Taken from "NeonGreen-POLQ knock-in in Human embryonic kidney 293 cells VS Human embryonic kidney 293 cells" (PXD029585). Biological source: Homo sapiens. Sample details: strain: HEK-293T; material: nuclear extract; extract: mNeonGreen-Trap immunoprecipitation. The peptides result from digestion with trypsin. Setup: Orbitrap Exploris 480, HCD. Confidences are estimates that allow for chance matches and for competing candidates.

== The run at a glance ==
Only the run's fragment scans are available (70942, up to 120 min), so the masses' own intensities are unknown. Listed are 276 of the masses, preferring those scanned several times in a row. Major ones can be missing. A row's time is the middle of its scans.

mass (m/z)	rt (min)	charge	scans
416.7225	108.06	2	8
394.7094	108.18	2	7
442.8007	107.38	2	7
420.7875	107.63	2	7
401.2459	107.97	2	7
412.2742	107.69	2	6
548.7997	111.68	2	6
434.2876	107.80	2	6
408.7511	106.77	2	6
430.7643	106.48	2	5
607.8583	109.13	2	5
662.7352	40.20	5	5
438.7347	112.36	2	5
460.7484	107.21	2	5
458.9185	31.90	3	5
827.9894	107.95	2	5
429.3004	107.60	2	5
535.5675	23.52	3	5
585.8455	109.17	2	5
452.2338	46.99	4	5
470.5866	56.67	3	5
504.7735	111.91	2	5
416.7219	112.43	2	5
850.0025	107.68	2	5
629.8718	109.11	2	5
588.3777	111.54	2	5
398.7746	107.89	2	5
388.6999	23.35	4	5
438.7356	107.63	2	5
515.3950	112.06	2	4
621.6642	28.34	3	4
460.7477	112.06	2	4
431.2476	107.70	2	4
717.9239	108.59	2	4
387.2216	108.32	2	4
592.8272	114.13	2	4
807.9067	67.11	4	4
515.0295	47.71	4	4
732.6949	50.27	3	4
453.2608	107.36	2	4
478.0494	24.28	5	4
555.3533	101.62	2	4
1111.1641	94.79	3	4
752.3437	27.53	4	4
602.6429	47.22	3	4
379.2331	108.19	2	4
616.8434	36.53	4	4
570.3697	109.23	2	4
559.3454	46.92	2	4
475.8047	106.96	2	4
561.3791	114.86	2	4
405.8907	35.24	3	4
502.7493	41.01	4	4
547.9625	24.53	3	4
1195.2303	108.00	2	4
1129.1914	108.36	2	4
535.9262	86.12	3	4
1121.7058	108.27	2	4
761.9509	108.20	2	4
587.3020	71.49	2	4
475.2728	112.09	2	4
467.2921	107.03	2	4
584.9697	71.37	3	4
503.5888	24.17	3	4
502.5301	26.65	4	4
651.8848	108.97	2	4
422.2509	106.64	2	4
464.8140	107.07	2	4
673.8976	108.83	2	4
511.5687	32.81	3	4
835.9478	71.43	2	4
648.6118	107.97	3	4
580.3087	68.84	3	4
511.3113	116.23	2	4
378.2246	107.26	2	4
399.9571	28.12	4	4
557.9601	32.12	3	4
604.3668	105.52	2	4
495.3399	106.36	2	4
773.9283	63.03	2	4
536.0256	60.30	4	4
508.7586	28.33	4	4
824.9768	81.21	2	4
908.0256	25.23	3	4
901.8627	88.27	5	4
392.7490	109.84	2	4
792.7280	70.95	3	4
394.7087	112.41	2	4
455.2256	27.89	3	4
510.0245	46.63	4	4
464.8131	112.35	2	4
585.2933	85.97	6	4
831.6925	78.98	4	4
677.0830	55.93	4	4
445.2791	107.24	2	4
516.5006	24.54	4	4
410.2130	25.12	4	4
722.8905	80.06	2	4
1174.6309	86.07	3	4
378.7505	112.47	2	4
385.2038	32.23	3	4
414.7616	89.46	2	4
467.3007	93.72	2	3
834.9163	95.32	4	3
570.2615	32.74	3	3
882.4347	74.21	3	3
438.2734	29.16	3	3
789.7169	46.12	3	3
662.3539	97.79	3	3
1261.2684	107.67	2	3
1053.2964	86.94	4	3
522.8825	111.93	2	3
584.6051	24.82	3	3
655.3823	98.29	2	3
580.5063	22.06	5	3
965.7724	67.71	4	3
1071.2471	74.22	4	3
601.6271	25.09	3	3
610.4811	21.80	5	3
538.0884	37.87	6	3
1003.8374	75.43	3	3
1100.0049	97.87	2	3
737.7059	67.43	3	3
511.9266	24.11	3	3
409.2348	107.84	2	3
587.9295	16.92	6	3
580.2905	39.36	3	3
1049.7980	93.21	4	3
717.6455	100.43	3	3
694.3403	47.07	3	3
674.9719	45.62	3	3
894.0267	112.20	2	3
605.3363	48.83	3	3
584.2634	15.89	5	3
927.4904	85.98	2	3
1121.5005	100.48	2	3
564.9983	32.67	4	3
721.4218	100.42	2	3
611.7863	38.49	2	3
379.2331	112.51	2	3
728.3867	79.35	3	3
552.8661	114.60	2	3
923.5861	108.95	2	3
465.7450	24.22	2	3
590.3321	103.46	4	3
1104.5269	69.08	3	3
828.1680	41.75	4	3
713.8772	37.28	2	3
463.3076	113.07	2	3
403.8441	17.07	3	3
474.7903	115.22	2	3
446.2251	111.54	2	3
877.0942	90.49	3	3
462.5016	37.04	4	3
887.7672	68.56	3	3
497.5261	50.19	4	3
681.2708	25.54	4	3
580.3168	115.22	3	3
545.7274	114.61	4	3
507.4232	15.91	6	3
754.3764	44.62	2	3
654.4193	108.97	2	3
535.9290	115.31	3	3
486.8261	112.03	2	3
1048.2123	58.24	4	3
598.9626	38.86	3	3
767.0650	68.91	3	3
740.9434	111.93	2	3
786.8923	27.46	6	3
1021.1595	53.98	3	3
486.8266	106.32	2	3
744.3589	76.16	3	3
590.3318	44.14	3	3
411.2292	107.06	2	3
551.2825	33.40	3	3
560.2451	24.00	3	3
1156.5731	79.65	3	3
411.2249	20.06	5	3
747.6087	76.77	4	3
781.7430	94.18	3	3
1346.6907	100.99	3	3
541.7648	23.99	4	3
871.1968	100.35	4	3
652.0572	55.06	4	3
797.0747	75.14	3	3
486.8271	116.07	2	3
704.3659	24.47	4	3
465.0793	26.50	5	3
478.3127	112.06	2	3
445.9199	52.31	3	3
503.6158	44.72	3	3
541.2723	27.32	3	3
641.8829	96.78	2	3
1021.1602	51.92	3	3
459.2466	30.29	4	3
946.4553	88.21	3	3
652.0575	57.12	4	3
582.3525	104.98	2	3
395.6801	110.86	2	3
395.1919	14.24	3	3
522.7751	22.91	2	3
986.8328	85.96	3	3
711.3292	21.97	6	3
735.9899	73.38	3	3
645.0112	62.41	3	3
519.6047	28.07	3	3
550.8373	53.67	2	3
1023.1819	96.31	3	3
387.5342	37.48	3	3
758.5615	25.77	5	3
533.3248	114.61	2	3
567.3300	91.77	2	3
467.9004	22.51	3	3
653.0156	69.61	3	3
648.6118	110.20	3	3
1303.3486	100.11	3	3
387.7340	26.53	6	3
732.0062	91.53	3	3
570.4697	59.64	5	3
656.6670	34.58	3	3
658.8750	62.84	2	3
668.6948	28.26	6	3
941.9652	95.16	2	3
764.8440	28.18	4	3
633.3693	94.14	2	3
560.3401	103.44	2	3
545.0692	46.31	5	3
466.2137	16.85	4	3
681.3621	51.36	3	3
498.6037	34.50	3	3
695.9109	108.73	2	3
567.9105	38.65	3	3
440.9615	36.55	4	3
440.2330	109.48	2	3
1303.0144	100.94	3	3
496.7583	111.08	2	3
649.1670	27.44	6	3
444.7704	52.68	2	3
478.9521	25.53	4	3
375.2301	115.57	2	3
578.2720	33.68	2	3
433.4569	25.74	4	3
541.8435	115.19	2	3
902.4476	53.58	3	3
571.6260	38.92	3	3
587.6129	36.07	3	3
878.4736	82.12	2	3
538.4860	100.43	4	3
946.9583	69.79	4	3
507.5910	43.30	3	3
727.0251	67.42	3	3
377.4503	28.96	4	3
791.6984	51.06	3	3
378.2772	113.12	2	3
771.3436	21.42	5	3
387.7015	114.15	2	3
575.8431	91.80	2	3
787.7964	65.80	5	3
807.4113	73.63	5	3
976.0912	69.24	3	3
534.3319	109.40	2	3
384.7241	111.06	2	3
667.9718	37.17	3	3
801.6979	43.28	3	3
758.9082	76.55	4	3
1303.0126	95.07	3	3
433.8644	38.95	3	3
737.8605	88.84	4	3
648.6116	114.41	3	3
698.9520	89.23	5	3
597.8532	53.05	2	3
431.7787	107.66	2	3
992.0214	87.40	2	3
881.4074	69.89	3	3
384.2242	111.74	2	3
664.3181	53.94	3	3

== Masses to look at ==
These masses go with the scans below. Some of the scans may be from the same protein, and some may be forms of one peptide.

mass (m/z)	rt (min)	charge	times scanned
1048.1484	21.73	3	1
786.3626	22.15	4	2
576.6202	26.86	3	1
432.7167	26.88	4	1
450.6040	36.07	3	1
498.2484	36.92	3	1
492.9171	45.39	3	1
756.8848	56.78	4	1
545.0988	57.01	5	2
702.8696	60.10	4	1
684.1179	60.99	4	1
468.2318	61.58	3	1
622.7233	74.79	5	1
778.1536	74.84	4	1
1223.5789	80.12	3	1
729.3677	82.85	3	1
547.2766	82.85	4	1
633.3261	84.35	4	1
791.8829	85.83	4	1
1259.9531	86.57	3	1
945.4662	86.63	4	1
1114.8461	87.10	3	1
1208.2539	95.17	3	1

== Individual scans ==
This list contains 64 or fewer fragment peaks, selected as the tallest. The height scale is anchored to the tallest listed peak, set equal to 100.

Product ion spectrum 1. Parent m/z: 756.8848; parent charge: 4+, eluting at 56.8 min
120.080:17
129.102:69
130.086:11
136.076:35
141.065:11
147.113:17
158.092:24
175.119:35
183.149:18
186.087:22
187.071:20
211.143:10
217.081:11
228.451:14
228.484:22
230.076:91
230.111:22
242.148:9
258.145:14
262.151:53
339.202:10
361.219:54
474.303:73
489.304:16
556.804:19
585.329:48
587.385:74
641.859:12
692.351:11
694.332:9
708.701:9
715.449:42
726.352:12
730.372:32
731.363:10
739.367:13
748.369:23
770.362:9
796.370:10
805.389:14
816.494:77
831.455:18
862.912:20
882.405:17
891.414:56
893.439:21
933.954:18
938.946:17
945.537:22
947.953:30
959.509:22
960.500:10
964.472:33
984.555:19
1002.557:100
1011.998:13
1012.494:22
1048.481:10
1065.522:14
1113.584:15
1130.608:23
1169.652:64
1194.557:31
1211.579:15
Putative peptide: KSGLQTDYATEKESADGLQGETQLLVSR
Estimated probability: 99%
Other contenders: none in contention
From: Proliferation marker protein Ki-67 (MKI67, P46013)
Ions assigned: y1 at 175.119 | y2 at 262.151 | y3 at 361.219 | y4 at 474.303 | y5 at 587.385 | y6 at 715.449 | y7 at 816.494 | y8 at 945.537 | y9 at 1002.557 | y10 at 1130.608 | b7 at 730.372 | b8 at 893.439 | b9 at 964.472 | b10 at 1065.522 | b11 at 1194.557 | b13++ at 726.352 | b15++ at 805.389 | b17++ at 891.414 | b18++ at 947.953 | y1-NH3 at 158.092 | y9-H2O at 984.555 | y10-NH3 at 1113.584 | y10-H2O++ at 556.804 | y12-H2O++ at 641.859 | b17-H2O++ at 882.405 | b18-H2O++ at 938.946 | internal-QG at 186.087 | internal-AD at 187.071 | internal-TD at 217.081 | internal-QT at 230.111 | internal-LQ at 242.148 | internal-EK at 258.145 | Imm-Y at 136.076

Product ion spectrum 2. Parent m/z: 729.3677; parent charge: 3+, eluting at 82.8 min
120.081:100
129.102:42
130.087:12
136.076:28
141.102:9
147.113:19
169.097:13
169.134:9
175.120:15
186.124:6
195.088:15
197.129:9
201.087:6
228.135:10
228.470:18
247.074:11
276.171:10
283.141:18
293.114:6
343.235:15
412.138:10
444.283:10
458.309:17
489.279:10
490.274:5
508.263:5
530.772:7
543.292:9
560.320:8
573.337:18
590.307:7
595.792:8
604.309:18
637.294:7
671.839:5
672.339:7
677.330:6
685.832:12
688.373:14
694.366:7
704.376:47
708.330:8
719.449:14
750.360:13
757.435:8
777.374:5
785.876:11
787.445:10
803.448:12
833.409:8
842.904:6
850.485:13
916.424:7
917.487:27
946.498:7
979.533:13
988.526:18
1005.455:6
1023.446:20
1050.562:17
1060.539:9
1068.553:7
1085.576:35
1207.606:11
Putative peptide: MDFKEDLSGIAEMFKTPVK
Estimated probability: 99%
Other contenders: none in contention
From: Proliferation marker protein Ki-67 (MKI67, P46013)
Ions assigned: y1 at 147.113 | y3 at 343.235 | y4 at 444.283 | y6 at 719.449 | y7 at 850.485 | y8 at 979.533 | y8++ at 490.274 | y9 at 1050.562 | b2 at 247.074 | b9 at 1023.446 | y1-H2O at 129.102 | y1-NH3 at 130.087 | internal-MFKT at 508.263 | Imm-F at 120.081
Probably mixed in: GHNCPKPVLNFYEANFPANVMDVIAR (4+), giving y1 at 175.120 | b2 at 195.088 | b4 at 412.138 | y4 at 458.309 | y5 at 573.337 | y6 at 704.376 | y7 at 803.448 | b8 at 833.409 | y8 at 917.487 | b9 at 946.498 | y9 at 988.526 | b10 at 1060.539 | y10 at 1085.576 | b11 at 1207.606

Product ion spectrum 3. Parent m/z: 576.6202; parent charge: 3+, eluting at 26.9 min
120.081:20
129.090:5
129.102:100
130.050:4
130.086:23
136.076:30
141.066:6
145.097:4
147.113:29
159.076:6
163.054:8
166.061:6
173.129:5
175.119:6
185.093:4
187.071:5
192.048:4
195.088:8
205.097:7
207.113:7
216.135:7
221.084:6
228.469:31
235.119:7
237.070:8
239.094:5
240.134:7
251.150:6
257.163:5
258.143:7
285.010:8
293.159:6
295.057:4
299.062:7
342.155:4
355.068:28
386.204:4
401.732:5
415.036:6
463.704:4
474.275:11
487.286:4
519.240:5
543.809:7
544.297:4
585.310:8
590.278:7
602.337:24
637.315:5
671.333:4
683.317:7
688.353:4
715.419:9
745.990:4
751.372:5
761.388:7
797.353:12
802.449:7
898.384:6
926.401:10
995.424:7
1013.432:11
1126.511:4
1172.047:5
Putative peptide: SFRYENESLQNGRK
Estimated probability: 99%
Other contenders: none in contention
From: Proliferation marker protein Ki-67 (MKI67, P46013)
Ions assigned: y1 at 147.113 | y4 at 474.275 | y5 at 602.337 | y6 at 715.419 | y7 at 802.449 | y7++ at 401.732 | b5 at 683.317 | b5++ at 342.155 | b6 at 797.353 | b7 at 926.401 | b7++ at 463.704 | b8 at 1013.432 | b9 at 1126.511 | y1-H2O at 129.102 | y1-NH3 at 130.086 | y5-NH3 at 585.310 | y5-NH3++ at 293.159 | b8-H2O at 995.424 | a2 at 207.113 | Imm-F at 120.081 | Imm-Y at 136.076

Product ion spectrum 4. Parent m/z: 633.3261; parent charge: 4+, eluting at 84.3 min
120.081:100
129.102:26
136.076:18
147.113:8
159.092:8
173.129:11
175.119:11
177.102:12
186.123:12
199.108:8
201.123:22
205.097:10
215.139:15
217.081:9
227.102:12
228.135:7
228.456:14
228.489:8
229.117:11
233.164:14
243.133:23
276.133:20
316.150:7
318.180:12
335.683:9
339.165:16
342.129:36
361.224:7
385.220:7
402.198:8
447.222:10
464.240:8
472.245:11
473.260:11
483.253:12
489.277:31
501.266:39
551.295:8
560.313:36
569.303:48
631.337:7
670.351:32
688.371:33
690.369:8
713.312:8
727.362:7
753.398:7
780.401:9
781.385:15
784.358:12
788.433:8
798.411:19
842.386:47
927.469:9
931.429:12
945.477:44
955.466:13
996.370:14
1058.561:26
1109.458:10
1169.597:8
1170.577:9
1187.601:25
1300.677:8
Putative peptide: GKSEVPEDLAGFIELFQTPSHTK
Estimated probability: 99%
Other contenders: none in contention
From: Proliferation marker protein Ki-67 (MKI67, P46013)
Ions assigned: y1 at 147.113 | y3 at 385.220 | y4 at 472.245 | y5 at 569.303 | y6 at 670.351 | y6++ at 335.683 | y7 at 798.411 | y8 at 945.477 | y9 at 1058.561 | y10 at 1187.601 | y11 at 1300.677 | y12+++ at 483.253 | b2 at 186.123 | b4 at 402.198 | b5 at 501.266 | b7 at 727.362 | b8 at 842.386 | b9 at 955.466 | y1-H2O at 129.102 | y5-H2O at 551.295 | y7-H2O at 780.401 | y7-NH3 at 781.385 | y8-H2O at 927.469 | y8-H2O++ at 464.240 | y10-H2O at 1169.597 | y10-NH3 at 1170.577 | internal-GF-CO at 177.102 | internal-TP at 199.108 | internal-EV-CO at 201.123 | internal-GF at 205.097 | internal-IE-CO at 215.139 | internal-SE at 217.081 | internal-PE at 227.102 | internal-EV at 229.117 | internal-IE at 243.133 | internal-FQ at 276.133 | internal-SEV at 316.150 | internal-GFI at 318.180 | internal-PED at 342.129 | internal-GFIE at 447.222 | Imm-F at 120.081

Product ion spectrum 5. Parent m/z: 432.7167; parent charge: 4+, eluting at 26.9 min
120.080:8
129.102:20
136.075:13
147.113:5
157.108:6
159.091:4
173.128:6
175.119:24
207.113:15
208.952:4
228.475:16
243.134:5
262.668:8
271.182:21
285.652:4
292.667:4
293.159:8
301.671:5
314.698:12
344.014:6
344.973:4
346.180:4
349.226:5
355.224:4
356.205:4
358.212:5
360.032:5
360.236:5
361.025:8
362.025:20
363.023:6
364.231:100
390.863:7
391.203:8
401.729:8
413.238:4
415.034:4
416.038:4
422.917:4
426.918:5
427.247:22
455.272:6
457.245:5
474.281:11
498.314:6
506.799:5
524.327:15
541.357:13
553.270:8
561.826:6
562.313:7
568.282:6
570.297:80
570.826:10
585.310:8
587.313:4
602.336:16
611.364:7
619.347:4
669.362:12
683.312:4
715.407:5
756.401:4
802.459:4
Same neutral mass as scan 3, in a different charge state and at about the same time. The peaks in common include scan 3's b5, y1, y4, y5, y7 and y7++.
Putative peptide: SFRYENESLQNGRK
Estimated probability: 99%
Other contenders: none in contention
From: Proliferation marker protein Ki-67 (MKI67, P46013)
Ions assigned: y1 at 147.113 | y3 at 360.236 | y4 at 474.281 | y5 at 602.336 | y5++ at 301.671 | y6++ at 358.212 | y7 at 802.459 | y7++ at 401.729 | b3 at 391.203 | b5 at 683.312 | y1-H2O at 129.102 | y4-NH3 at 457.245 | y5-NH3 at 585.310 | y5-NH3++ at 293.159 | a2 at 207.113 | Imm-F at 120.080 | Imm-Y at 136.075

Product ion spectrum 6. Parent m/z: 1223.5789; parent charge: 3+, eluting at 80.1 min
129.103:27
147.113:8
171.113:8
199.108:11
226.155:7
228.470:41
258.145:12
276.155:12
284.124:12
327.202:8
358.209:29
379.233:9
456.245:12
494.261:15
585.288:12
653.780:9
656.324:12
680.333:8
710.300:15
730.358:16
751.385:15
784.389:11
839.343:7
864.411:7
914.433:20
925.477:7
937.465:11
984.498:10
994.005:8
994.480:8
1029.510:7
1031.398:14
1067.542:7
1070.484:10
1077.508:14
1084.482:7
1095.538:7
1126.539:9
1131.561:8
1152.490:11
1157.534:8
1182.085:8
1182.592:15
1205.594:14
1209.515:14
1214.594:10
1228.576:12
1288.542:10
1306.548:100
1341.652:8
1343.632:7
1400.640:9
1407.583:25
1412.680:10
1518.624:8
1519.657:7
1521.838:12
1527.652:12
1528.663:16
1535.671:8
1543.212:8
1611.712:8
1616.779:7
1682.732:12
Putative peptide: TPKEEAQSLEDLAGFKELFQTPGPSEESMTDEK
Estimated probability: 99%
Other contenders: none in contention
From: Proliferation marker protein Ki-67 (MKI67, P46013)
Ions assigned: y1 at 147.113 | y2 at 276.155 | y6 at 710.300 | y7 at 839.343 | y10 at 1152.490 | y11 at 1209.515 | y12 at 1306.548 | y12++ at 653.780 | y13 at 1407.583 | y14 at 1535.671 | y15 at 1682.732 | b2 at 199.108 | b3 at 327.202 | b4 at 456.245 | b5 at 585.288 | b6 at 656.324 | b7 at 784.389 | b9 at 984.498 | b11 at 1228.576 | b12 at 1341.652 | b13 at 1412.680 | b15 at 1616.779 | b17++ at 937.465 | b18++ at 994.005 | b19++ at 1067.542 | b20++ at 1131.561 | b21++ at 1182.085 | y1-H2O at 129.103 | y2-H2O at 258.145 | y12-H2O at 1288.542 | y14-NH3 at 1518.624 | b10-H2O at 1095.538 | a2 at 171.113 | internal-PK at 226.155 | b21++ isotope at 1182.592

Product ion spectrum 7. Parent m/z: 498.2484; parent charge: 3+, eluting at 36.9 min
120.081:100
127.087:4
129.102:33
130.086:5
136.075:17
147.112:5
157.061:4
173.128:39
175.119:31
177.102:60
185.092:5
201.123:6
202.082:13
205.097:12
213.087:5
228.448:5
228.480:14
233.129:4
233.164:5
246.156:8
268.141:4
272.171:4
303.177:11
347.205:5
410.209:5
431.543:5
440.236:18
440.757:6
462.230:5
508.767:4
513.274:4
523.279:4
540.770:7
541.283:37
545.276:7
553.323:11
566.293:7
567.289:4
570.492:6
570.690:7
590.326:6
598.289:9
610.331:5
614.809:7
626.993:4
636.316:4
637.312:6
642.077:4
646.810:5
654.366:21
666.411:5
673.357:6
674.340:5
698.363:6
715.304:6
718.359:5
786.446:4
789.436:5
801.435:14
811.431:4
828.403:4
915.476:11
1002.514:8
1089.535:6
Putative peptide: SLPDTELM[Oxidation]KDTAR
Estimated probability: 99%
Other contenders: none in contention
From: Proliferation marker protein Ki-67 (MKI67, P46013)
Ions assigned: y1 at 175.119 | y2 at 246.156 | y3 at 347.205 | y4 at 462.230 | y5 at 590.326 | y9++ at 540.770 | y10++ at 598.289 | y11++ at 646.810 | y11+++ at 431.543 | b2 at 201.123 | y6-CH4SO at 673.357 | y7-CH4SO at 786.446 | y11-CH4SO++ at 614.809 | a2 at 173.128
Probably mixed in: GFSNSSNFITHQR (3+), giving b2 at 205.097 | y2 at 303.177 | y3 at 440.236 | y4 at 541.283 | y5 at 654.366 | y6 at 801.435 | y7 at 915.476 | y8 at 1002.514 | y9 at 1089.535

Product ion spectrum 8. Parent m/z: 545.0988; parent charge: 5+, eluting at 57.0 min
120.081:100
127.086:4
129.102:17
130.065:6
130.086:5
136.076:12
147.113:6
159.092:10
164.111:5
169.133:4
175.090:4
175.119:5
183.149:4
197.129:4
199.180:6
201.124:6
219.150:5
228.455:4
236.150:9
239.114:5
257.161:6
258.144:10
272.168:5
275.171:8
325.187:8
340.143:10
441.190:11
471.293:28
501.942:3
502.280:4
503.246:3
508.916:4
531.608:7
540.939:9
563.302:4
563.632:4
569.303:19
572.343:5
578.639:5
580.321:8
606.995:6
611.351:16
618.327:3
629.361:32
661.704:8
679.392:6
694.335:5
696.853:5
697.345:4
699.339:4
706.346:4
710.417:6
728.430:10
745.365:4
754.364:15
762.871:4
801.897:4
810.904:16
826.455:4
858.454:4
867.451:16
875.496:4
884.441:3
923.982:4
Putative peptide: AMHTPKPSVGEEKDIIIFVGTPVQK
Estimated probability: 99%
Other contenders: none in contention
From: Proliferation marker protein Ki-67 (MKI67, P46013)
Ions assigned: y1 at 147.113 | y2 at 275.171 | y4 at 471.293 | y4++ at 236.150 | y5 at 572.343 | y6 at 629.361 | y7 at 728.430 | y8 at 875.496 | b3 at 340.143 | b4 at 441.190 | b13++ at 696.853 | b14++ at 754.364 | b14+++ at 503.246 | b15++ at 810.904 | b15+++ at 540.939 | b16++ at 867.451 | b16+++ at 578.639 | b17++ at 923.982 | y1-H2O at 129.102 | y1-NH3 at 130.086 | y2-H2O at 257.161 | y2-NH3 at 258.144 | y6-H2O at 611.351 | y7-H2O at 710.417 | b14-H2O++ at 745.365 | b15-H2O++ at 801.897 | b16-H2O++ at 858.454 | a2 at 175.090 | internal-PV-CO at 169.133 | internal-PV at 197.129 | internal-HT at 239.114 | internal-PVQ at 325.187 | Imm-F at 120.081

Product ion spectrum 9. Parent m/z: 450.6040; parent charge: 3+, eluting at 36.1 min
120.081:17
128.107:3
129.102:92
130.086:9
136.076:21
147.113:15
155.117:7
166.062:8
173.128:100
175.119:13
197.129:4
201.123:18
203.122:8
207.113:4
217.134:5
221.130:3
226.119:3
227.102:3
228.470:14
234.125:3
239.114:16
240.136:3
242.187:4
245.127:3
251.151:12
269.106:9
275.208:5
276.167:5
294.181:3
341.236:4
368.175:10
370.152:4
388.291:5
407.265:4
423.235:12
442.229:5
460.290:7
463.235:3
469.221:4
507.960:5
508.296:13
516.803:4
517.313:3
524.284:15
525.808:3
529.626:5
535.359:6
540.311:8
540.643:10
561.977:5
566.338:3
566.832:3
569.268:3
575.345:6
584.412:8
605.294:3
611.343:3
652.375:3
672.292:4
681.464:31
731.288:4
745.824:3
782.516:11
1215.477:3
Putative peptide: SLVMHTPPVLKK
Estimated probability: 99%
Other contenders: none in contention
From: Proliferation marker protein Ki-67 (MKI67, P46013)
Ions assigned: y1 at 147.113 | y2 at 275.208 | y3 at 388.291 | y5 at 584.412 | y6 at 681.464 | y6++ at 341.236 | y7 at 782.516 | y8++ at 460.290 | y9++ at 525.808 | y10++ at 575.345 | b2 at 201.123 | y1-H2O at 129.102 | y1-NH3 at 130.086 | y9-H2O++ at 516.803 | y10-H2O++ at 566.338 | y10-NH3++ at 566.832 | a2 at 173.128 | internal-PPV at 294.181 | internal-VMH at 368.175 | internal-MHT at 370.152 | internal-PPVL at 407.265 | internal-VMHT at 469.221 | internal-PPVLK at 535.359

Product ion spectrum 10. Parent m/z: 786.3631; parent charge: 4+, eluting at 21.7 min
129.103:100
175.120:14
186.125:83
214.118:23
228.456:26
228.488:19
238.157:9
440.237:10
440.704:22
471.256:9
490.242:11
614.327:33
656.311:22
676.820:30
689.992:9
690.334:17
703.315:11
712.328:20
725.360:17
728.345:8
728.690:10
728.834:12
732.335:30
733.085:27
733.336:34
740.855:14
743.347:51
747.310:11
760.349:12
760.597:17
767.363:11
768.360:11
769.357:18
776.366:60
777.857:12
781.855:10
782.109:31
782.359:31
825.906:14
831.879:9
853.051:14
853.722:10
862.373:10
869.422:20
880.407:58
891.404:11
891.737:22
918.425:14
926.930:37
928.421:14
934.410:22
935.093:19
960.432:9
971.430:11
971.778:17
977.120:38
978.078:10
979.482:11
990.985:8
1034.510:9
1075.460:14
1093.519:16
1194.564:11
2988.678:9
Putative peptide: NVKEDSTADDSKDSVAQGTTNVHSSEHAGR
Estimated probability: 99%
Other contenders: none in contention
From: Proliferation marker protein Ki-67 (MKI67, P46013)
Ions assigned: y1 at 175.120 | y4 at 440.237 | y6 at 656.311 | y7 at 743.347 | y8 at 880.407 | y8++ at 440.704 | y9 at 979.482 | y9++ at 490.242 | y10 at 1093.519 | y11 at 1194.564 | y13++ at 676.820 | y14++ at 740.855 | y15++ at 776.366 | y16++ at 825.906 | y17++ at 869.422 | y18++ at 926.930 | y19++ at 990.985 | y20++ at 1034.510 | y20+++ at 689.992 | y21+++ at 728.345 | y25+++ at 853.051 | y26+++ at 891.404 | y27+++ at 934.410 | y28+++ at 977.120 | y28++++ at 733.085 | b2 at 214.118 | b4 at 471.256 | b9 at 960.432 | b10 at 1075.460 | b13++ at 703.315 | b16++ at 831.879 | y14-NH3++ at 732.335 | y15-H2O++ at 767.363 | y18-NH3++ at 918.425 | a2 at 186.125 | parent-H2O++++ at 781.855 | parent-NH3++++ at 782.109 | y28++++ isotope at 733.336 | parent-NH3++++ isotope at 782.359 | y26+++ isotope at 891.737

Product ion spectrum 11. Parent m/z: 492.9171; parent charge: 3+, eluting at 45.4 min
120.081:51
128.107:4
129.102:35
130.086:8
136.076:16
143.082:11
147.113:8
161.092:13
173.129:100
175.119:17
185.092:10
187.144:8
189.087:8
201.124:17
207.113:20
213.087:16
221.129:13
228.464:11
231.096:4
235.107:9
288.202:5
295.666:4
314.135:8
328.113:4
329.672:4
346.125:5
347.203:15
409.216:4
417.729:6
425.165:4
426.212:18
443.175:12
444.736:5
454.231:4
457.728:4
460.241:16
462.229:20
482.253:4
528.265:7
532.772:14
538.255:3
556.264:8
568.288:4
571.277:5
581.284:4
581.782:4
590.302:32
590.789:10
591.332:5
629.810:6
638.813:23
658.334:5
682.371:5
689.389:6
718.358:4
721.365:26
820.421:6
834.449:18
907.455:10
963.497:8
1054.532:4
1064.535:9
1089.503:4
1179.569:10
Compared with scan 7, the neutral mass is about 15.99 Da lighter. Shared peaks include scan 7's b2, y1, y3 and y4. Shifted by that mass, divided by the ion's charge: that scan's y9++ to 532.772, y11++ to 638.813, y11+++ to 426.212.
Putative peptide: SLPDTELMKDTAR
Estimated probability: 99%
Other contenders: none in contention
From: Proliferation marker protein Ki-67 (MKI67, P46013)
Ions assigned: y1 at 175.119 | y3 at 347.203 | y4 at 462.229 | y5++ at 295.666 | y6 at 721.365 | y7 at 834.449 | y7++ at 417.729 | y8 at 963.497 | y8++ at 482.253 | y9 at 1064.535 | y9++ at 532.772 | y10 at 1179.569 | y11++ at 638.813 | y11+++ at 426.212 | b2 at 201.124 | y7-NH3++ at 409.216 | y10-H2O++ at 581.284 | y11-H2O++ at 629.810 | a2 at 173.129 | internal-PD-CO at 185.092 | internal-PD at 213.087 | internal-TE at 231.096 | internal-PDT at 314.135 | internal-DTE-H2O at 328.113 | internal-DTE at 346.125 | internal-PDTE at 443.175 | internal-PDTEL at 556.264 | y10-H2O++ isotope at 581.782

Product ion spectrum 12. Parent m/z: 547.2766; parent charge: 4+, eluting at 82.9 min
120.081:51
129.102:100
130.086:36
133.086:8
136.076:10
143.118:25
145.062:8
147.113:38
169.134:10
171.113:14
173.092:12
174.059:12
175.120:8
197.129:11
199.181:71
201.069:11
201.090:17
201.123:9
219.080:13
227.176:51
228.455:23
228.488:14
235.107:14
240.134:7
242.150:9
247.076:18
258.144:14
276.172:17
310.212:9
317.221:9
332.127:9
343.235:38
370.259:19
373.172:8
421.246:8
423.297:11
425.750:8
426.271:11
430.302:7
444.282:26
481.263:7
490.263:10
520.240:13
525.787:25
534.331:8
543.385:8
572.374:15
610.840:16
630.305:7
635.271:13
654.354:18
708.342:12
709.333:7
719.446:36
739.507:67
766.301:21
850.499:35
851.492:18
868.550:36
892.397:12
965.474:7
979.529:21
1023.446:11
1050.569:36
Same neutral mass as scan 2, at another charge and at about the same time. The peaks in common include scan 2's y1, y3, y4, y6, y7, y8, y8++ and y9.
Putative peptide: MDFKEDLSGIAEMFKTPVK
Estimated probability: 99%
Other contenders: none in contention
From: Proliferation marker protein Ki-67 (MKI67, P46013)
Ions assigned: y1 at 147.113 | y3 at 343.235 | y4 at 444.282 | y5 at 572.374 | y6 at 719.446 | y7 at 850.499 | y7++ at 425.750 | y8 at 979.529 | y8++ at 490.263 | y9 at 1050.569 | y9++ at 525.787 | y11++ at 610.840 | y12++ at 654.354 | b2 at 247.076 | b6 at 766.301 | b9 at 1023.446 | y1-H2O at 129.102 | y1-NH3 at 130.086 | y4-H2O at 426.271 | y8-H2O++ at 481.263 | a2 at 219.080 | internal-LSG-H2O at 240.134 | internal-GIA at 242.150 | internal-LSG at 258.144 | internal-AEM at 332.127 | internal-KED at 373.172 | internal-DFKE at 520.240 | Imm-F at 120.081

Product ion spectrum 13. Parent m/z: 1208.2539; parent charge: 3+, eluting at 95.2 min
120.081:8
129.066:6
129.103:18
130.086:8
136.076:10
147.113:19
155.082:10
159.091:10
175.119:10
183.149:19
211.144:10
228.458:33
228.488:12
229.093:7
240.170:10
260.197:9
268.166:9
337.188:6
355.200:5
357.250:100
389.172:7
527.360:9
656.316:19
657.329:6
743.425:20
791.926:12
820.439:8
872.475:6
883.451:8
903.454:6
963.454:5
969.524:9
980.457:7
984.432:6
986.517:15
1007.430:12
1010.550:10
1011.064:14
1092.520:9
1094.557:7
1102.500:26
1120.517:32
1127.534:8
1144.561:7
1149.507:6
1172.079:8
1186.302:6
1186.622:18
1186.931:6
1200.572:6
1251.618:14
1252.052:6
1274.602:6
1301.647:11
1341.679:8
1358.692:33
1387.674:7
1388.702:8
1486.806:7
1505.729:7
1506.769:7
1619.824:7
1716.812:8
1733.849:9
Putative peptide: LGTTAGQMCSGLPGLSSVDINNFGDSINESEGIPLK via the M+1 peak
Estimated probability: 90%
Other contenders: none in contention
From: Proliferation marker protein Ki-67 (MKI67, P46013)
Ions assigned: y1 at 147.113 | y2 at 260.197 | y3 at 357.250 | y5 at 527.360 | y7 at 743.425 | y8 at 872.475 | y9 at 986.517 | y11 at 1186.622 | y12 at 1301.647 | y13 at 1358.692 | y14 at 1505.729 | y16 at 1733.849 | y24++ at 1251.618 | b11 at 1007.430 | b12 at 1120.517 | b14 at 1274.602 | b15 at 1387.674 | y1-H2O at 129.103 | y1-NH3 at 130.086 | y13-NH3 at 1341.679 | y16-NH3 at 1716.812 | b4-H2O at 355.200 | b12-H2O at 1102.500 | a12 at 1092.520 | internal-AG at 129.066 | internal-PG at 155.082 | internal-LP-CO at 183.149 | internal-LP at 211.144 | internal-NN at 229.093 | internal-GLP at 268.166 | Imm-F at 120.081

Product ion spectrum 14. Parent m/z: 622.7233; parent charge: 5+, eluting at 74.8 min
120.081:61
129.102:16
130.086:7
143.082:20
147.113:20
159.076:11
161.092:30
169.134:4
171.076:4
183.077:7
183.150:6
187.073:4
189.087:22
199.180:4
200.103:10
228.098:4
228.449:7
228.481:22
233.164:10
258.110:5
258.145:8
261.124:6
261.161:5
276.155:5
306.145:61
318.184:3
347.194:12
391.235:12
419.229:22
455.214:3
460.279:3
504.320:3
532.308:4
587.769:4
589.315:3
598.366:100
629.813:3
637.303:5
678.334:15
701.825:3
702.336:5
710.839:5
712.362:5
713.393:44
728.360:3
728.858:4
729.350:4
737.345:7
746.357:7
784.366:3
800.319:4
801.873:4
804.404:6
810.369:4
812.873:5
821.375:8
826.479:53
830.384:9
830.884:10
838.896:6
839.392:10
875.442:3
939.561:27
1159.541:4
Putative peptide: AQPLEDLAGLKELFQTPVCTDKPTTHEK
Estimated probability: 90%
Other contenders: none in contention
From: Proliferation marker protein Ki-67 (MKI67, P46013)
Ions assigned: y1 at 147.113 | y2 at 276.155 | y6 at 712.362 | y10 at 1159.541 | y11++ at 629.813 | y12++ at 678.334 | y13++ at 728.858 | b2 at 200.103 | y1-H2O at 129.102 | y1-NH3 at 130.086 | y2-H2O at 258.145 | b2-NH3 at 183.077 | Imm-F at 120.081

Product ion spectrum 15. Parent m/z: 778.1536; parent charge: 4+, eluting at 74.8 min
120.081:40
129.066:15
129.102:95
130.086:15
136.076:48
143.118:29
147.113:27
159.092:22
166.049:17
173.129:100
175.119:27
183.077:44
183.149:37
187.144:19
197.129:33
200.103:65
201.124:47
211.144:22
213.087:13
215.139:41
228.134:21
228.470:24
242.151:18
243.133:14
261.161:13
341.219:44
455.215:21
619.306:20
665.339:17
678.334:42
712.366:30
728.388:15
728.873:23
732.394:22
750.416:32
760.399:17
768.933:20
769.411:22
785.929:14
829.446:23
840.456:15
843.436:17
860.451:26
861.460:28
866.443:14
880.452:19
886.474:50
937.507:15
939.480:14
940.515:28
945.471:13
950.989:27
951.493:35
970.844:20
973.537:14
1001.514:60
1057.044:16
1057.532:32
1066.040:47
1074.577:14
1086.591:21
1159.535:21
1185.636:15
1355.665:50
Same neutral mass as scan 14, at another charge and at about the same time. Recurring here: that scan's b2, y1, y6, y10, y12++ and y13++.
Putative peptide: AQPLEDLAGLKELFQTPVCTDKPTTHEK
Estimated probability: 90%
Other contenders: none in contention
From: Proliferation marker protein Ki-67 (MKI67, P46013)
Ions assigned: y1 at 147.113 | y6 at 712.366 | y7 at 840.456 | y10 at 1159.535 | y12 at 1355.665 | y12++ at 678.334 | y13++ at 728.873 | y26+++ at 970.844 | y27++++ at 760.399 | b2 at 200.103 | b26+++ at 945.471 | y1-H2O at 129.102 | y1-NH3 at 130.086 | b2-NH3 at 183.077 | internal-LAG at 242.151 | internal-PLED at 455.215 | Imm-F at 120.081

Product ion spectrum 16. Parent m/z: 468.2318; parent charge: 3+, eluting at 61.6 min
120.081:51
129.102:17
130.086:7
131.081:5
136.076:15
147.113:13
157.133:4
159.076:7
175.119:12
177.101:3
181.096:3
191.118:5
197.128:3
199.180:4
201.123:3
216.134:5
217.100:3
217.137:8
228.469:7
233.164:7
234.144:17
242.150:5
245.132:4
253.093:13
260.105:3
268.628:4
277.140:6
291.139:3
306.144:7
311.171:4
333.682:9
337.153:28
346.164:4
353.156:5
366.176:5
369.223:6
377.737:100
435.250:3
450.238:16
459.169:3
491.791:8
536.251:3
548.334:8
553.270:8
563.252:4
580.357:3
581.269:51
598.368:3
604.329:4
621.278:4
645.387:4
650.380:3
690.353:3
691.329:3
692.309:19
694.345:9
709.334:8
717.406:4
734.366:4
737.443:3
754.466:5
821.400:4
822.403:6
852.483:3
Putative peptide: SQHDILQMICSK
Estimated probability: 99%
Other contenders: none in contention
From: Proliferation marker protein Ki-67 (MKI67, P46013)
Ions assigned: y1 at 147.113 | y2 at 234.144 | y3 at 337.153 | y4 at 450.238 | y6 at 709.334 | b3 at 353.156 | b5 at 581.269 | b5++ at 291.139 | b6 at 694.345 | b7 at 822.403 | y1-H2O at 129.102 | y1-NH3 at 130.086 | y2-H2O at 216.134 | y6-H2O at 691.329 | y6-NH3 at 692.309 | y6-H2O++ at 346.164 | b5-H2O at 563.252 | a5 at 553.270 | internal-HDI at 366.176

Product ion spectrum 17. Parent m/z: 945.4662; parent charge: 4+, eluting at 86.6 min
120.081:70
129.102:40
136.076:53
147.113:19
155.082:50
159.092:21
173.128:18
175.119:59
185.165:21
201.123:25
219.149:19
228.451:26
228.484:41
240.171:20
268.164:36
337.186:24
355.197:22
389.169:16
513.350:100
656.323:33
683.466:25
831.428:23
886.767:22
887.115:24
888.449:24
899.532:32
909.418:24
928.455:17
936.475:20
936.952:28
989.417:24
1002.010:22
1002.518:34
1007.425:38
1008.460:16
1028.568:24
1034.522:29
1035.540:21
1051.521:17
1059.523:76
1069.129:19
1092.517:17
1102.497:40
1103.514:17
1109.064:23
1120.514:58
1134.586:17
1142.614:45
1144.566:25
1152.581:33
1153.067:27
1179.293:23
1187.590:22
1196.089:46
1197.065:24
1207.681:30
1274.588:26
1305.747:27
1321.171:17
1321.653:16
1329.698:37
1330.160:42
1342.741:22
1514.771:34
Putative peptide: LGTTAGQMCSGLPGLSSVDINNFGDSINESEGIPLKR via the M+1 peak
Estimated probability: 99%
Other contenders: none in contention
From: Proliferation marker protein Ki-67 (MKI67, P46013)
Ions assigned: y1 at 175.119 | y4 at 513.350 | y6 at 683.466 | y8 at 899.532 | y9 at 1028.568 | y10 at 1142.614 | y12 at 1342.741 | y14 at 1514.771 | y15++ at 831.428 | y16++ at 888.449 | y18++ at 1002.010 | y19++ at 1059.523 | y20++ at 1109.064 | y21++ at 1152.581 | y22++ at 1196.089 | b11 at 1007.425 | b12 at 1120.514 | b14 at 1274.588 | y17-H2O++ at 936.475 | y17-NH3++ at 936.952 | y22-NH3++ at 1187.590 | y25-NH3++ at 1321.171 | b4-H2O at 355.197 | b11-H2O at 989.417 | b12-H2O at 1102.497 | a12 at 1092.517 | internal-PG at 155.082 | internal-LS-CO at 173.128 | internal-LS at 201.123 | internal-GLP at 268.164 | internal-SSVD at 389.169 | Imm-F at 120.081 | y18++ isotope at 1002.518

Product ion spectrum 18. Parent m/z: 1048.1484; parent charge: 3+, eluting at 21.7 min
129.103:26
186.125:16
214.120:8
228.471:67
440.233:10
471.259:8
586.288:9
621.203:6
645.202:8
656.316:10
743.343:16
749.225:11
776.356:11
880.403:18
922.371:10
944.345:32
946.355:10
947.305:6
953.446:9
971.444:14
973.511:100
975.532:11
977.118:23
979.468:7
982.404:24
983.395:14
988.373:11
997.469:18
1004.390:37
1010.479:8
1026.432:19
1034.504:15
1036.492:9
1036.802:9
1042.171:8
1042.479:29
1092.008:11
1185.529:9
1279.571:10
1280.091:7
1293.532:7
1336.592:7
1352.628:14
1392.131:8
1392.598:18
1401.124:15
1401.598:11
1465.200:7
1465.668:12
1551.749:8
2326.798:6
The same neutral mass as scan 10, at another charge and at about the same time. The peaks in common include scan 10's y4, y6, y7, y8, y9, y15++, y20++ and y28+++.
Putative peptide: NVKEDSTADDSKDSVAQGTTNVHSSEHAGR
Estimated probability: 90%
Other contenders: none in contention
From: Proliferation marker protein Ki-67 (MKI67, P46013)
Ions assigned: y4 at 440.233 | y6 at 656.316 | y7 at 743.343 | y8 at 880.403 | y9 at 979.468 | y13 at 1352.628 | y15 at 1551.749 | y15++ at 776.356 | y20++ at 1034.504 | y21++ at 1092.008 | y26++ at 1336.592 | y27++ at 1401.124 | y28+++ at 977.118 | b2 at 214.120 | b4 at 471.259 | b5 at 586.288 | y27-H2O++ at 1392.131 | y27-NH3++ at 1392.598 | a2 at 186.125 | parent-NH3+++ at 1042.479

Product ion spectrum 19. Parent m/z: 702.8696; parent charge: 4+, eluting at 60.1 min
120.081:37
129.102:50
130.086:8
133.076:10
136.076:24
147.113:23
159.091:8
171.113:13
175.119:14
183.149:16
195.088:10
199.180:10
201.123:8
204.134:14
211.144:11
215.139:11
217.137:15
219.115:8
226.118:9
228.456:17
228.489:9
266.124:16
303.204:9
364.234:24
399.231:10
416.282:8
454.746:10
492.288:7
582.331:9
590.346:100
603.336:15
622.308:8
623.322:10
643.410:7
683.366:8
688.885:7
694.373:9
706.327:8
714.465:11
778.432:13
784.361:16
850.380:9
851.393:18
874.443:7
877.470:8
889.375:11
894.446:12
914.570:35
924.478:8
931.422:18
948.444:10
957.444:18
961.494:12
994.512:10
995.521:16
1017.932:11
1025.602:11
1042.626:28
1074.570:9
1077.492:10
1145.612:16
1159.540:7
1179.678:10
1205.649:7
Putative peptide: TPVKEQPQLTSTCHIAISNSENLLGK
Estimated probability: 90%
Other contenders: none in contention
From: Proliferation marker protein Ki-67 (MKI67, P46013)
Ions assigned: y1 at 147.113 | y2 at 204.134 | y9 at 961.494 | y10 at 1074.570 | y11 at 1145.612 | y17++ at 894.446 | b6 at 683.366 | b8++ at 454.746 | b17++ at 924.478 | y1-H2O at 129.102 | y1-NH3 at 130.086 | a2 at 171.113

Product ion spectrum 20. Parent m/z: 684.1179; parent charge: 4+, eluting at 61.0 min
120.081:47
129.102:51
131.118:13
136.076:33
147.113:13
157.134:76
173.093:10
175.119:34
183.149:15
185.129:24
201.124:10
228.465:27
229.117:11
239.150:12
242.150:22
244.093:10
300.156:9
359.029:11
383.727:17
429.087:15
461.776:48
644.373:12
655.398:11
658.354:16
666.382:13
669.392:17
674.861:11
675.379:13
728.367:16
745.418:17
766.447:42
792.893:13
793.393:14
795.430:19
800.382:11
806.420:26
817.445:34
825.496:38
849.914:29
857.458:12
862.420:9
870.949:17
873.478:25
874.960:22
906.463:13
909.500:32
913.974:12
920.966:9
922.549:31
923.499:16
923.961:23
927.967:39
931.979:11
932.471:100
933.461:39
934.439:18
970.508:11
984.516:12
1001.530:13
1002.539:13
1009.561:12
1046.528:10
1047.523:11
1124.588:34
Putative peptide: RVSFGGHLRPELFDENLPPNTPLK
Estimated probability: 90%
Other contenders: none in contention
From: Proliferation marker protein Ki-67 (MKI67, P46013)
Ions assigned: y1 at 147.113 | y6 at 669.392 | y7 at 766.447 | y7++ at 383.727 | b12++ at 675.379 | b14++ at 806.420 | b15++ at 870.949 | b16++ at 927.967 | b17++ at 984.516 | y1-H2O at 129.102 | y16-NH3++ at 931.979 | b2-NH3 at 239.150 | b2-NH3++ at 120.081 | b12-H2O++ at 666.382 | b15-NH3++ at 862.420

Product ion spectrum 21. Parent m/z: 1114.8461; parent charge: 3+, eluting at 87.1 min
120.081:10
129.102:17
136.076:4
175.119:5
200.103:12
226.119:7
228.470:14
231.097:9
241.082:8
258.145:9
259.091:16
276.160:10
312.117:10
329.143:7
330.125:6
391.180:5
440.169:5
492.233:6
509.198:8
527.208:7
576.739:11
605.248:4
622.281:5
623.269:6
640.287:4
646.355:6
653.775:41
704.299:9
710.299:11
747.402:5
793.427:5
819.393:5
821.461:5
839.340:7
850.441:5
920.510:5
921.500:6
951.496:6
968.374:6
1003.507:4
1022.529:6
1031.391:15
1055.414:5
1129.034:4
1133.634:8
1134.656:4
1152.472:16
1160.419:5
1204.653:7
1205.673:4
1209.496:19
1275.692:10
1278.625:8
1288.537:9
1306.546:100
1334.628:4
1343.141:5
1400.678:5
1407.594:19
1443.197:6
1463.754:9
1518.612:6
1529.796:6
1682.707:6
Relative to scan 6, the neutral mass is about 326.20 Da lighter. The peaks in common include scan 6's y6, y7, y10, y11, y12, y12++, y13 and y15. Moved by the same mass: scan 6's b5 to 259.091 (b2 here), b6 to 330.125 (b3 here).
Putative peptide: EEAQSLEDLAGFKELFQTPGPSEESMTDEK
Estimated probability: 99%
Other contenders: none in contention
From: Proliferation marker protein Ki-67 (MKI67, P46013)
Ions assigned: y2 at 276.160 | y3 at 391.180 | y4 at 492.233 | y5 at 623.269 | y6 at 710.299 | y7 at 839.340 | y8 at 968.374 | y9 at 1055.414 | y10 at 1152.472 | y10++ at 576.739 | y11 at 1209.496 | y11++ at 605.248 | y12 at 1306.546 | y12++ at 653.775 | y13 at 1407.594 | y13++ at 704.299 | y15 at 1682.707 | y20++ at 1129.034 | y24++ at 1343.141 | y26++ at 1443.197 | b2 at 259.091 | b3 at 330.125 | y1-H2O at 129.102 | y2-H2O at 258.145 | y12-H2O at 1288.537 | y14-NH3 at 1518.612 | y24-NH3++ at 1334.628 | b2-H2O at 241.082 | b3-H2O at 312.117 | b5-H2O at 527.208 | b6-H2O at 640.287 | b13-H2O at 1400.678 | a2 at 231.097 | internal-AQ at 200.103 | internal-EAQ at 329.143 | Imm-F at 120.081

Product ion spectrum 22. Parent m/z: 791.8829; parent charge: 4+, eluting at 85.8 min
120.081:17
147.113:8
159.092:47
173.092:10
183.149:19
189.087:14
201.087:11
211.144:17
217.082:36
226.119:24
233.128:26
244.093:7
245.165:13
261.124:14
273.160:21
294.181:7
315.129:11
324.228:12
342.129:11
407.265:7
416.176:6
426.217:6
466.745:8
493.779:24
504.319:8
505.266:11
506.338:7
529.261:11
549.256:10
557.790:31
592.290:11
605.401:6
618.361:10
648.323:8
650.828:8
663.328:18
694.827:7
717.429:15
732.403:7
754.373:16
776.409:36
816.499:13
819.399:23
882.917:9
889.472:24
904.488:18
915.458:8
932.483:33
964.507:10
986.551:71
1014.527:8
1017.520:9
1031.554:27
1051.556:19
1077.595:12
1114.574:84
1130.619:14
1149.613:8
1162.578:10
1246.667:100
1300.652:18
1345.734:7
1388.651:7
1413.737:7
Putative peptide: SEVPEDLAGFIELFQTPSHTKESMTNEK
Estimated probability: 60%
Other contenders: none in contention
From: Proliferation marker protein Ki-67 (MKI67, P46013), if the peptide is right
Ions assigned: y1 at 147.113 | y12 at 1388.651 | y12++ at 694.827 | y15++ at 882.917 | y20++ at 1162.578 | b2 at 217.082 | b22+++ at 819.399 | a2 at 189.087 | Imm-F at 120.081
Probably mixed in: AENPGGPPVLVVPYPILASGETAK (3+), giving b2 at 201.087 | b3 at 315.129 | y5 at 505.266 | y6 at 592.290 | y7 at 663.328 | b10 at 932.483 | y10 at 986.551 | b11 at 1031.554 | b12 at 1130.619 | y11 at 1149.613 | y12 at 1246.667 | y13 at 1345.734

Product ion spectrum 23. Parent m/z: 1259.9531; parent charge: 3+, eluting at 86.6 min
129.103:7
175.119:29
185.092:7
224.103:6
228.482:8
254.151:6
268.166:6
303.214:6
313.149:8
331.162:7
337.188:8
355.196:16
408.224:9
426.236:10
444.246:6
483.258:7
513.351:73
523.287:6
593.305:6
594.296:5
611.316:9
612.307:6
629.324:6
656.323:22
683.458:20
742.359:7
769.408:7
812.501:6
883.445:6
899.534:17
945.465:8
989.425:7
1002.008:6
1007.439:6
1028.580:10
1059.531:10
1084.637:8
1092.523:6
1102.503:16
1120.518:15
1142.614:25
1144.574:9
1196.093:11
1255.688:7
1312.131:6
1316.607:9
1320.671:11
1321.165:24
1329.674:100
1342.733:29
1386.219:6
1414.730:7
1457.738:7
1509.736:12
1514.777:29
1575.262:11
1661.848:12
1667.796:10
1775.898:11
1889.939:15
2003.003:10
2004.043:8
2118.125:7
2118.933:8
Putative peptide: LGTTAGQMCSGLPGLSSVDINNFGDSINESEGIPLKR
Estimated probability: 99%
Other contenders: none in contention
From: Proliferation marker protein Ki-67 (MKI67, P46013)
Ions assigned: y1 at 175.119 | y2 at 303.214 | y4 at 513.351 | y6 at 683.458 | y7 at 812.501 | y8 at 899.534 | y9 at 1028.580 | y10 at 1142.614 | y11 at 1255.688 | y12 at 1342.733 | y13 at 1457.738 | y14 at 1514.777 | y15 at 1661.848 | y16 at 1775.898 | y17 at 1889.939 | y17++ at 945.465 | y18 at 2003.003 | y18++ at 1002.008 | y19++ at 1059.531 | y22++ at 1196.093 | y25++ at 1329.674 | y26++ at 1386.219 | y27++ at 1414.730 | y29++ at 1509.736 | y30++ at 1575.262 | y32++ at 1667.796 | b5 at 444.246 | b7 at 629.324 | b11 at 1007.439 | b12 at 1120.518 | y25-H2O++ at 1320.671 | y25-NH3++ at 1321.165 | b3-H2O at 254.151 | b4-H2O at 355.196 | b5-H2O at 426.236 | b6-H2O at 483.258 | b7-H2O at 611.316 | b7-NH3 at 612.307 | b8-H2O at 742.359 | b11-H2O at 989.425 | b12-H2O at 1102.503 | a12 at 1092.523 | internal-GLP at 268.166 | internal-GTTA at 331.162

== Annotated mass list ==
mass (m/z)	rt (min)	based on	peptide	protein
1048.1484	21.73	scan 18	NVKEDSTADDSKDSVAQGTTNVHSSEHAGR	MKI67
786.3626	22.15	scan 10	NVKEDSTADDSKDSVAQGTTNVHSSEHAGR	MKI67
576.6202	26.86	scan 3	SFRYENESLQNGRK	MKI67
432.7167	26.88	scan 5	SFRYENESLQNGRK	MKI67
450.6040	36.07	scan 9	SLVMHTPPVLKK	MKI67
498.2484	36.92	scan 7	SLPDTELM[Oxidation]KDTAR	MKI67
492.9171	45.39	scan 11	SLPDTELMKDTAR	MKI67
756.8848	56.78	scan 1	KSGLQTDYATEKESADGLQGETQLLVSR	MKI67
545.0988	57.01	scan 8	AMHTPKPSVGEEKDIIIFVGTPVQK	MKI67
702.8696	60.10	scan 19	TPVKEQPQLTSTCHIAISNSENLLGK	MKI67
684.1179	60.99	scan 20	RVSFGGHLRPELFDENLPPNTPLK	MKI67
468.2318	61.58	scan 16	SQHDILQMICSK	MKI67
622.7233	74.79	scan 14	AQPLEDLAGLKELFQTPVCTDKPTTHEK	MKI67
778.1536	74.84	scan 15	AQPLEDLAGLKELFQTPVCTDKPTTHEK	MKI67
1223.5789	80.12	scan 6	TPKEEAQSLEDLAGFKELFQTPGPSEESMTDEK	MKI67
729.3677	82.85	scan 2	MDFKEDLSGIAEMFKTPVK	MKI67
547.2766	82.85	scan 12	MDFKEDLSGIAEMFKTPVK	MKI67
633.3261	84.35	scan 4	GKSEVPEDLAGFIELFQTPSHTK	MKI67
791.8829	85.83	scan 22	SEVPEDLAGFIELFQTPSHTKESMTNEK (uncertain)	MKI67, if the peptide is right
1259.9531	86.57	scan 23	LGTTAGQMCSGLPGLSSVDINNFGDSINESEGIPLKR	MKI67
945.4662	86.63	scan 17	LGTTAGQMCSGLPGLSSVDINNFGDSINESEGIPLKR via the M+1 peak	MKI67
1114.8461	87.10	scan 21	EEAQSLEDLAGFKELFQTPGPSEESMTDEK	MKI67
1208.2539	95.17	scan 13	LGTTAGQMCSGLPGLSSVDINNFGDSINESEGIPLK via the M+1 peak	MKI67

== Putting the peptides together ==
- Scans 1, 2, 3, 4, 5, 6, 7, 8, 9, 10, 11, 12, 13, 14, 15, 16, 17, 18, 19, 20, 21 and 23: 16 peptides of Proliferation marker protein Ki-67 (MKI67, P46013). These scans cover residues 94-107, 161-190, 263-290, 467-503, 505-528, 538-549, 634-645, 746-786, 969-981, 1091-1123, 1295-1319, 1461-1488 and 1702-1724 of its 3256 residues. Scan 22 may belong here too.